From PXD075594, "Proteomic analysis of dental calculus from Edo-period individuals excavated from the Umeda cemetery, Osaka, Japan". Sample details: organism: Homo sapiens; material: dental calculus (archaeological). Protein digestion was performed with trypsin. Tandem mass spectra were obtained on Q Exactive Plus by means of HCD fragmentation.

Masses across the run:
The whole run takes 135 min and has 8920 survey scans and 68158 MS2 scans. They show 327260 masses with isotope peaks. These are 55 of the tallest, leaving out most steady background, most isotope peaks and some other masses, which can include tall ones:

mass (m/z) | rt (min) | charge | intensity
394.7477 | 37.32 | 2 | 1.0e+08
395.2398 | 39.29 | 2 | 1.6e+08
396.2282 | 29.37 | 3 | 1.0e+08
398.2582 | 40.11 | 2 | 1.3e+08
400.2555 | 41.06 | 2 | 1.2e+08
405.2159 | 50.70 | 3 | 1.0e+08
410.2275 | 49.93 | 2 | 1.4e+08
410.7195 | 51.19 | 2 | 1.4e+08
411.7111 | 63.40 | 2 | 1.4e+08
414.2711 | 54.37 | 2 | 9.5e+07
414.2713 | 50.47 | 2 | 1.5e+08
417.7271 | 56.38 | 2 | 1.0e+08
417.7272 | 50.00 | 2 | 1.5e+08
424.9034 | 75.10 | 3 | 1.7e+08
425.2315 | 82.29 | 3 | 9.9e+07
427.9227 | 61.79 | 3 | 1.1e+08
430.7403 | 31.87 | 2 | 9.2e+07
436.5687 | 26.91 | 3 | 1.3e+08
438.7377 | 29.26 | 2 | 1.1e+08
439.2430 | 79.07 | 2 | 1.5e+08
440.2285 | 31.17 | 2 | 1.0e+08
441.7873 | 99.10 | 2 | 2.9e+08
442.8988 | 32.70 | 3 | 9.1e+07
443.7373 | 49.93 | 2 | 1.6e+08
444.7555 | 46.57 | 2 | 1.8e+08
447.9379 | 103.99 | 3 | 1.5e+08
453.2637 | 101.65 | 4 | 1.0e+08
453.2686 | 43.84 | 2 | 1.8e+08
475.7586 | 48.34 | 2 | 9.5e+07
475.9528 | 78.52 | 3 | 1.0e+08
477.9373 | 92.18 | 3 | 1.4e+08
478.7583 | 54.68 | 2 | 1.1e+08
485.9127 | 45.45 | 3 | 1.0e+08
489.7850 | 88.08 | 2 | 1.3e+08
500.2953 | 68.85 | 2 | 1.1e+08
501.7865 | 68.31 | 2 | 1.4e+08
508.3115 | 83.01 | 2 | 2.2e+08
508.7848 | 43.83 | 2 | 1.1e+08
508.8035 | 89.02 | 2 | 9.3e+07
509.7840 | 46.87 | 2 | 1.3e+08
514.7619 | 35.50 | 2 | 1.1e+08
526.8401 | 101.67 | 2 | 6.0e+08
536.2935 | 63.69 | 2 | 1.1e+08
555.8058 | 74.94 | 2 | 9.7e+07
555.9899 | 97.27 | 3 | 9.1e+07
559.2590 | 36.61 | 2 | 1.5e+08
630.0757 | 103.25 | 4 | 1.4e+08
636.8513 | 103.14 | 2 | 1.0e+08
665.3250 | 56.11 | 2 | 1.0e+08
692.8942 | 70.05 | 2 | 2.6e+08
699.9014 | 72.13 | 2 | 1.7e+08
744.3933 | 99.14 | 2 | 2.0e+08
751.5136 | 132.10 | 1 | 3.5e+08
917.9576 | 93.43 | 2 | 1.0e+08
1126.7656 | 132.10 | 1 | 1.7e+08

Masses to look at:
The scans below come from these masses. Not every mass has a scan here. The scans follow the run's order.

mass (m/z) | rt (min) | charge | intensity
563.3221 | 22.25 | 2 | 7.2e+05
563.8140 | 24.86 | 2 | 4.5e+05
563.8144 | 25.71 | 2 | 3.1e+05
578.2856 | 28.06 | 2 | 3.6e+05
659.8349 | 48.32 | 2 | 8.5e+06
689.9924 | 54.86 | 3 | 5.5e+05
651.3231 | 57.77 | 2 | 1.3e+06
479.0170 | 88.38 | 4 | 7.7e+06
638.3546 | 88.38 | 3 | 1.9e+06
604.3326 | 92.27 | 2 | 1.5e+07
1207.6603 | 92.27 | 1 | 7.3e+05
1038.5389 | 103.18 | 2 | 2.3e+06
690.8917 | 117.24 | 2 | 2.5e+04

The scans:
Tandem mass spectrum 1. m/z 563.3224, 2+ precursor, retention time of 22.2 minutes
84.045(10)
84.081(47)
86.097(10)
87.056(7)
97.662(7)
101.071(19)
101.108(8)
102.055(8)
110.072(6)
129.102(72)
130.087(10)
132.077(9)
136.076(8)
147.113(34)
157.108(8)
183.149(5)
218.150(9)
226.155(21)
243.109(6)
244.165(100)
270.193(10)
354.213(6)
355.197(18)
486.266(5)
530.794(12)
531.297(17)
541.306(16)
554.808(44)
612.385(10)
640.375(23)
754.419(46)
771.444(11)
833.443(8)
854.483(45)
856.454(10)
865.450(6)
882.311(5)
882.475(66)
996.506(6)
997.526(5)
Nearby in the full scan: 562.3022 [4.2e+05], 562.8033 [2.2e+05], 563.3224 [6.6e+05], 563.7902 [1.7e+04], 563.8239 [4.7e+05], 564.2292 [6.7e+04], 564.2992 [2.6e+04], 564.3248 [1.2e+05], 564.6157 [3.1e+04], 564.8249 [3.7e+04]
Fragment ions:
m/z 147.11: y1
m/z 244.17: y2
m/z 486.27: y4
m/z 856.45: y8
m/z 270.19: b2
m/z 541.31: b5
m/z 640.38: b6
m/z 754.42: b7
m/z 882.48: b8
m/z 129.10: y1-H2O
m/z 130.09: y1-NH3
m/z 226.16: y2-H2O
m/z 354.21: y3-H2O
m/z 355.20: y3-NH3
m/z 865.45: b8-NH3
m/z 612.39: a6
m/z 854.48: a8
m/z 554.81: p-NH3++
m/z 243.11: int NQ
m/z 84.05: immonium Q-NH3
m/z 84.08: immonium K-NH3
m/z 86.10: immonium L/I
m/z 87.06: immonium N
m/z 101.07: immonium Q
m/z 101.11: immonium K
Possible identities:
- RLPSSVNQPK [very high, 99%]

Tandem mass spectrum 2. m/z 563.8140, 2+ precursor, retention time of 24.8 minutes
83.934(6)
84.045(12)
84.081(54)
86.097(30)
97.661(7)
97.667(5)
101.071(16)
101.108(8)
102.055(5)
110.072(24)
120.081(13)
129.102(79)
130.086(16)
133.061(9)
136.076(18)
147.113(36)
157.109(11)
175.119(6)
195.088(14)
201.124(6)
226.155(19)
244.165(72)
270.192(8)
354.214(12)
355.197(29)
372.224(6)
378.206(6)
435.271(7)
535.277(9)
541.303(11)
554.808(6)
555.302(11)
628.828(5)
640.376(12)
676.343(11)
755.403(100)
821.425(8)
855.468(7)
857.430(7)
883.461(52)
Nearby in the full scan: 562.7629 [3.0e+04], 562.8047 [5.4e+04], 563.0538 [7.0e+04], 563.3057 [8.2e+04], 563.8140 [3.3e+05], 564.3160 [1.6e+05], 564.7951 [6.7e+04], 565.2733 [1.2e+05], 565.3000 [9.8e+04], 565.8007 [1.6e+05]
Compared with scan 1, the neutral mass is about 0.98 Da heavier. The peaks in common include scan 1's b2, b5, b6, y1 and y2. Moved by the same mass: scan 1's b7 to 755.40, b8 to 883.46, y8 to 857.43.
Fragment ions:
m/z 147.11: y1
m/z 244.17: y2
m/z 372.22: y3
m/z 857.43: y8
m/z 270.19: b2
m/z 541.30: b5
m/z 640.38: b6
m/z 755.40: b7
m/z 378.21: b7++
m/z 883.46: b8
m/z 129.10: y1-H2O
m/z 130.09: y1-NH3
m/z 226.16: y2-H2O
m/z 354.21: y3-H2O
m/z 355.20: y3-NH3
m/z 855.47: a8
m/z 554.81: p-H2O++
m/z 555.30: p-NH3++
m/z 84.05: immonium Q-NH3
m/z 84.08: immonium K-NH3
m/z 86.10: immonium L/I
m/z 101.07: immonium Q
m/z 101.11: immonium K
Possible identities:
- RLPSSVN[+0.9840]QPK [very high, 99%]

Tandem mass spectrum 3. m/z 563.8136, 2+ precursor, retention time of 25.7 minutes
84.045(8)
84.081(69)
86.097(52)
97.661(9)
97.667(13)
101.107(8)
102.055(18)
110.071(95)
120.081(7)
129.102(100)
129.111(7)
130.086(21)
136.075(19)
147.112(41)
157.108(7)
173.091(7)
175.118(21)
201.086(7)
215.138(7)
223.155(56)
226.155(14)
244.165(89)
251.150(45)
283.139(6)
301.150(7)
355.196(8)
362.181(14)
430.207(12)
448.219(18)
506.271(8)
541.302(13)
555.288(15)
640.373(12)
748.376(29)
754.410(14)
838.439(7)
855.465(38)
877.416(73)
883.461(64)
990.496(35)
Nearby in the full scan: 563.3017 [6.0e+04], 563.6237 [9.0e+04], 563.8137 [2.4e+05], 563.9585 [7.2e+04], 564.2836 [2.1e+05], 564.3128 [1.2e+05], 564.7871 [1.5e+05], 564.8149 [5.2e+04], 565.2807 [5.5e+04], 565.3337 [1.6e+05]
Same precursor as scan 2. A modification may sit on another residue here, which would move the fragments between the two sites. Recurring here: that scan's b5, b6, b8, y1 and y2.
Fragment ions:
m/z 147.11: y1
m/z 244.17: y2
m/z 541.30: b5
m/z 640.37: b6
m/z 754.41: b7
m/z 883.46: b8
m/z 129.10: y1-H2O
m/z 130.09: y1-NH3
m/z 226.16: y2-H2O
m/z 355.20: y3-H2O
m/z 129.11: a1
m/z 855.47: a8
m/z 555.29: p-NH3++
m/z 283.14: int SVN-H2O
m/z 301.15: int SVN
m/z 84.08: immonium K-NH3
m/z 86.10: immonium L/I
m/z 101.11: immonium K
Possible identities:
- RLPSSVNQ[+0.9840]PK [very high, 99%]

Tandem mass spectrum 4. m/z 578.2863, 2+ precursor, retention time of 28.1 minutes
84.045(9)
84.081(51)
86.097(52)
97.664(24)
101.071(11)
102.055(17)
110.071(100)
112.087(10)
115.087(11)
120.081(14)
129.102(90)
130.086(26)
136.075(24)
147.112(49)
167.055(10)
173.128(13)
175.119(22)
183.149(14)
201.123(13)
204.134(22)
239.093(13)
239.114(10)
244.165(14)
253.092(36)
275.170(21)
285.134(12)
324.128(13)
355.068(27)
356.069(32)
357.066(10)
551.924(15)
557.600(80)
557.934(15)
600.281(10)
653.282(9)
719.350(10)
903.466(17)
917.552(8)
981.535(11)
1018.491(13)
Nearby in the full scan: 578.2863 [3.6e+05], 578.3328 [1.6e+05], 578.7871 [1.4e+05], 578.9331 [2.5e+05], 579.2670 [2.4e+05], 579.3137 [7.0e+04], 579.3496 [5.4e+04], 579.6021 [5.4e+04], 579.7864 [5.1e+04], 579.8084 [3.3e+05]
Fragment ions:
m/z 147.11: y1
m/z 204.13: y2
m/z 275.17: y3
m/z 719.35: y7
m/z 903.47: y9
m/z 1018.49: y10
m/z 253.09: b2
m/z 324.13: b3
m/z 653.28: b6
m/z 129.10: y1-H2O
m/z 130.09: y1-NH3
m/z 84.05: immonium E-H2O
m/z 84.08: immonium K-NH3
m/z 86.10: immonium L/I
m/z 102.06: immonium E
m/z 110.07: immonium H
Possible identities:
- HDAIESVEAGK [very high, 99%]

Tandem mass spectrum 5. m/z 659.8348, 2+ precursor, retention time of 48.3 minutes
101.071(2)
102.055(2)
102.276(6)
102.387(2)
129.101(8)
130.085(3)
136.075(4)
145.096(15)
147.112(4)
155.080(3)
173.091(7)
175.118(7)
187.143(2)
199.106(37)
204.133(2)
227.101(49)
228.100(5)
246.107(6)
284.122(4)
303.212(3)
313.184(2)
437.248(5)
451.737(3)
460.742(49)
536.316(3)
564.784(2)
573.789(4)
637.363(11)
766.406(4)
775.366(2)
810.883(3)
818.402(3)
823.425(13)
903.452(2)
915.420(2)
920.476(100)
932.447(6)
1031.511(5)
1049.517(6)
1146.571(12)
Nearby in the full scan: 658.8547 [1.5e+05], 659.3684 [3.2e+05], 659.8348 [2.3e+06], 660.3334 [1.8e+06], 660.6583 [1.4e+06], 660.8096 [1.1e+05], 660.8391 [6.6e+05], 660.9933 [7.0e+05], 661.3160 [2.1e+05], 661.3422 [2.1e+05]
Fragment ions:
m/z 175.12: y1
m/z 437.25: y3
m/z 536.32: y4
m/z 637.36: y5
m/z 766.41: y6
m/z 823.43: y7
m/z 920.48: y8
m/z 460.74: y8++
m/z 1049.52: y9
m/z 1146.57: y10
m/z 573.79: y10++
m/z 173.09: b2
m/z 903.45: y8-NH3
m/z 451.74: y8-H2O++
m/z 1031.51: y9-H2O
m/z 564.78: y10-H2O++
m/z 155.08: b2-H2O
m/z 145.10: a2
m/z 199.11: int PE-CO
m/z 227.10: int PE
m/z 284.12: int EPG
m/z 102.06: immonium E
m/z 136.08: immonium Y
Possible identities:
- TAPEPGETVYVR [very high, 99%]

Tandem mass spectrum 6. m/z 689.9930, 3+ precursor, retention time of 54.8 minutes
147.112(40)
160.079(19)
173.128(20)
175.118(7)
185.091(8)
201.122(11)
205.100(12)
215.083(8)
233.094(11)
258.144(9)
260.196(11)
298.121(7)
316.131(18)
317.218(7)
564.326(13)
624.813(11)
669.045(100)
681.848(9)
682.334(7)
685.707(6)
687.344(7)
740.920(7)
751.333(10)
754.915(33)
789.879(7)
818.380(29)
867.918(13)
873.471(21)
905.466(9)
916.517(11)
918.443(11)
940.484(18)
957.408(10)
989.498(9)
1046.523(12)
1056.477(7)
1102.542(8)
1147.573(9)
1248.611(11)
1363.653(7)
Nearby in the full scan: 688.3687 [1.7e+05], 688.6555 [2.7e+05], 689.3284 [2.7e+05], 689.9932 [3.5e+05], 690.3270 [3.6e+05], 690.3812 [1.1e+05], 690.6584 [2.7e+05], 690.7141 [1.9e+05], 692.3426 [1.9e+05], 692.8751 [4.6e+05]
Fragment ions:
m/z 147.11: y1
m/z 260.20: y2
m/z 989.50: y8
m/z 1046.52: y9
m/z 1147.57: y10
m/z 1248.61: y11
m/z 624.81: y11++
m/z 1363.65: y12
m/z 682.33: y12++
m/z 789.88: y14++
m/z 818.38: y15++
m/z 867.92: y16++
m/z 918.44: y17++
m/z 233.09: b2
m/z 215.08: b2-H2O
m/z 316.13: b3-H2O
m/z 205.10: a2
m/z 258.14: int TVG
Possible identities:
- MTTVGSQDTTGPMTRDELK [very high, 99%]

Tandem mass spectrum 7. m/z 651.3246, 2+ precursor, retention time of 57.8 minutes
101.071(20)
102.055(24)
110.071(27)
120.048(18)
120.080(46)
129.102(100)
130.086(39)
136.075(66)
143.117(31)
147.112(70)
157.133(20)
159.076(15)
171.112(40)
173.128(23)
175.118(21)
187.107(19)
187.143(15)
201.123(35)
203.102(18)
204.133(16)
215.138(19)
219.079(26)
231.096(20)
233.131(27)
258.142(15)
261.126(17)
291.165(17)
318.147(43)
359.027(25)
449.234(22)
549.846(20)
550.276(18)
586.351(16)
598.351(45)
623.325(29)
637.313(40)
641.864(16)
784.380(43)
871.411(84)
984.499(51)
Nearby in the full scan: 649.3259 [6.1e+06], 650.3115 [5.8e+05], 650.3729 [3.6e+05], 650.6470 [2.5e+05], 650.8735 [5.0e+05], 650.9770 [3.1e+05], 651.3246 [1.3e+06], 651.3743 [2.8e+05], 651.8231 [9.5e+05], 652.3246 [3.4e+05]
Fragment ions:
m/z 147.11: y1
m/z 204.13: y2
m/z 291.17: y3
m/z 449.23: y5
m/z 550.28: y6
m/z 637.31: y7
m/z 784.38: y8
m/z 871.41: y9
m/z 984.50: y10
m/z 171.11: b2
m/z 318.15: b3
m/z 129.10: y1-H2O
m/z 130.09: y1-NH3
m/z 187.11: y2-NH3
m/z 143.12: a2
m/z 159.08: int TG
m/z 173.13: int LS-CO
m/z 201.12: int LS
m/z 219.08: int AM[+15.9949]
m/z 233.13: int M[+15.9949]L-CO
m/z 261.13: int M[+15.9949]L
m/z 120.08: immonium F
Possible identities:
- VAM[+15.9949]LSFSTGTSGK [very high, 99%]

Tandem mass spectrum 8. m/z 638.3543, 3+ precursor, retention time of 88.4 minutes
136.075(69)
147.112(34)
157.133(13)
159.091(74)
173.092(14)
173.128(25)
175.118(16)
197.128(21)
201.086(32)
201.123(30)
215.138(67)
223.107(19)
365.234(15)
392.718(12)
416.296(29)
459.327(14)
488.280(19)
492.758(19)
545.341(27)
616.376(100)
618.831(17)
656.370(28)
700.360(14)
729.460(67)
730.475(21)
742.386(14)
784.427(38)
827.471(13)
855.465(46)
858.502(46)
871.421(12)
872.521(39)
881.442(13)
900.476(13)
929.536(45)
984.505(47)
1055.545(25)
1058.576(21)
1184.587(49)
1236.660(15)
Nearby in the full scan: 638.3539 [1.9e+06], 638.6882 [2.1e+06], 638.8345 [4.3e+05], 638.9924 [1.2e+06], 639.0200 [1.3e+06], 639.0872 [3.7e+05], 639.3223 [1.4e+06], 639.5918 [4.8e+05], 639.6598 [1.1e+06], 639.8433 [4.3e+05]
Fragment ions:
m/z 147.11: y1
m/z 416.30: y3
m/z 545.34: y4
m/z 616.38: y5
m/z 729.46: y6
m/z 365.23: y6++
m/z 858.50: y7
m/z 929.54: y8
m/z 1058.58: y9
m/z 900.48: y16++
m/z 201.12: b2
m/z 656.37: b6
m/z 784.43: b7
m/z 392.72: b7++
m/z 855.47: b8
m/z 984.51: b9
m/z 492.76: b9++
m/z 1055.55: b10
m/z 1184.59: b11
m/z 173.13: a2
m/z 827.47: a8
m/z 173.09: int AE-CO
m/z 201.09: int AE
Possible identities:
- LSARLDQAEAEIAELRK [very high, 99%]

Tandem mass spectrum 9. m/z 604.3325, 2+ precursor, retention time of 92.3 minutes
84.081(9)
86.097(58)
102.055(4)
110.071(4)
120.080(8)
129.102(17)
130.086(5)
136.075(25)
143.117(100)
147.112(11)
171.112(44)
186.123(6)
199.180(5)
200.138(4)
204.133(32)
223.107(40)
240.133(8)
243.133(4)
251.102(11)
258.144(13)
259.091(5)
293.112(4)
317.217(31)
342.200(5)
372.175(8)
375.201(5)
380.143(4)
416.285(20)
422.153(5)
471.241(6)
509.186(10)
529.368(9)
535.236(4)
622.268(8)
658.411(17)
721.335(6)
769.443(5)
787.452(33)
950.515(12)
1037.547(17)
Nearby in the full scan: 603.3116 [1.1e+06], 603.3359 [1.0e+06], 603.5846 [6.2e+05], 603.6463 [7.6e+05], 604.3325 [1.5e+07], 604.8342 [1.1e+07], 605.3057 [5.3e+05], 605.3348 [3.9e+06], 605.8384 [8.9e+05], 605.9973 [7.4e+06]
Fragment ions:
m/z 147.11: y1
m/z 204.13: y2
m/z 317.22: y3
m/z 416.29: y4
m/z 529.37: y5
m/z 658.41: y6
m/z 787.45: y7
m/z 950.52: y8
m/z 1037.55: y9
m/z 171.11: b2
m/z 258.14: b3
m/z 129.10: y1-H2O
m/z 130.09: y1-NH3
m/z 186.12: y2-H2O
m/z 769.44: y7-H2O
m/z 240.13: b3-H2O
m/z 143.12: a2
m/z 223.11: int SY-CO
m/z 243.13: int EI
m/z 251.10: int SY
m/z 259.09: int EE
m/z 293.11: int YE
m/z 342.20: int EIV
m/z 372.18: int EEI
m/z 380.14: int SYE
m/z 422.15: int YEE
m/z 471.24: int EEIV
m/z 509.19: int SYEE
m/z 535.24: int YEEI
m/z 84.08: immonium K-NH3
m/z 86.10: immonium L/I
m/z 102.06: immonium E
m/z 136.08: immonium Y
Possible identities:
- GLSYEEIVLGK [very high, 99%]

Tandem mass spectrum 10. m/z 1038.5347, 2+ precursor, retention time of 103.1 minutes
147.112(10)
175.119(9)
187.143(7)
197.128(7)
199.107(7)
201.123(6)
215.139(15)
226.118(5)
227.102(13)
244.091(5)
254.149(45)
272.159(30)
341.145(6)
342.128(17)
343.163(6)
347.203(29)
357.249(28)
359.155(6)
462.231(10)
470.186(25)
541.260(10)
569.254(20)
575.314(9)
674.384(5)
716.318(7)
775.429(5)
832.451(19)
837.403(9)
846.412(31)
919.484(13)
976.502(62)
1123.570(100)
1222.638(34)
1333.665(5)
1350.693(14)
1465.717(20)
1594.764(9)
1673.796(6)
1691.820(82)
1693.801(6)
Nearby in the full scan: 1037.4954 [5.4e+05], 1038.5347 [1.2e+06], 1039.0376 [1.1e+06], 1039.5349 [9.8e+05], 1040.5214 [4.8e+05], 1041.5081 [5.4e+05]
Fragment ions:
m/z 175.12: y1
m/z 347.20: y3
m/z 462.23: y4
m/z 575.31: y5
m/z 674.38: y6
m/z 775.43: y7
m/z 832.45: y8
m/z 919.48: y9
m/z 976.50: y10
m/z 1123.57: y11
m/z 1222.64: y12
m/z 1350.69: y13
m/z 1465.72: y14
m/z 1594.76: y15
m/z 1691.82: y16
m/z 846.41: y16++
m/z 215.14: b2
m/z 272.16: b3
m/z 1333.67: y13-NH3
m/z 1673.80: y16-H2O
m/z 197.13: b2-H2O
m/z 254.15: b3-H2O
m/z 837.40: b8-NH3
m/z 187.14: a2
m/z 199.11: int PE-CO
m/z 201.12: int TV
m/z 227.10: int PE
m/z 244.09: int N[+0.9840]Q
m/z 342.13: int PEN[+0.9840]
m/z 470.19: int PEN[+0.9840]Q
m/z 569.25: int PEN[+0.9840]QV
m/z 716.32: int PEN[+0.9840]QVF
Possible identities:
- ITGLPEN[+0.9840]QVFGSGTVLDTAR [very high, 98%]

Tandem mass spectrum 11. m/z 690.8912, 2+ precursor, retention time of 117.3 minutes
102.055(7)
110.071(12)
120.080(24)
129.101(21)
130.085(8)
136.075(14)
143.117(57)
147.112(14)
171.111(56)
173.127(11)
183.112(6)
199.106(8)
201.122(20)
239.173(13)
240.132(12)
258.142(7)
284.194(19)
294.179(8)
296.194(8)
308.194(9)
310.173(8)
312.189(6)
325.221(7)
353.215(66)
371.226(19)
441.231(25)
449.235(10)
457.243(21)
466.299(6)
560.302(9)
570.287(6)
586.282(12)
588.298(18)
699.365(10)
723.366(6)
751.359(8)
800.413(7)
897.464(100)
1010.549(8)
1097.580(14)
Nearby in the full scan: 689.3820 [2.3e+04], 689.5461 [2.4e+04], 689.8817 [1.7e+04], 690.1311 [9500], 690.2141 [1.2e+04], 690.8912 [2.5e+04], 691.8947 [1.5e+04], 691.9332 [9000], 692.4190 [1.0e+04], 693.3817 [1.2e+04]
Fragment ions:
m/z 147.11: y1
m/z 310.17: y2
m/z 457.24: y3
m/z 586.28: y4
m/z 699.37: y5
m/z 800.41: y6
m/z 897.46: y7
m/z 449.24: y7++
m/z 1010.55: y8
m/z 1097.58: y9
m/z 171.11: b2
m/z 284.19: b3
m/z 371.23: b4
m/z 129.10: y1-H2O
m/z 130.09: y1-NH3
m/z 353.22: b4-H2O
m/z 466.30: b5-H2O
m/z 143.12: a2
m/z 173.13: int LS-CO
m/z 183.11: int LS-H2O
m/z 199.11: int PT
m/z 201.12: int LS
m/z 294.18: int IPT-H2O
m/z 312.19: int IPT
m/z 441.23: int PTLE
m/z 588.30: int PTLEF
m/z 751.36: int PTLEFY
m/z 102.06: immonium E
m/z 120.08: immonium F
m/z 136.08: immonium Y
Possible identities:
- GILSIPTLEFYK [very high, 99%]

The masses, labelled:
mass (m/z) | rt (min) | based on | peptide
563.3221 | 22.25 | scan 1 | RLPSSVNQPK
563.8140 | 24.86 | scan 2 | RLPSSVN[+0.9840]QPK
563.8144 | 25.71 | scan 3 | RLPSSVNQ[+0.9840]PK
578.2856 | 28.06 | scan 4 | HDAIESVEAGK
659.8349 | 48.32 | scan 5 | TAPEPGETVYVR
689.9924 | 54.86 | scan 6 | MTTVGSQDTTGPMTRDELK
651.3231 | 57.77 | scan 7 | VAM[+15.9949]LSFSTGTSGK
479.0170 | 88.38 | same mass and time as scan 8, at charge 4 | LSARLDQAEAEIAELRK
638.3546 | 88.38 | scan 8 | LSARLDQAEAEIAELRK
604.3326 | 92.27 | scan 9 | GLSYEEIVLGK
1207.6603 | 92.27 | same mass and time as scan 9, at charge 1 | GLSYEEIVLGK
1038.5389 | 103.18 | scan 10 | ITGLPEN[+0.9840]QVFGSGTVLDTAR
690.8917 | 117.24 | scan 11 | GILSIPTLEFYK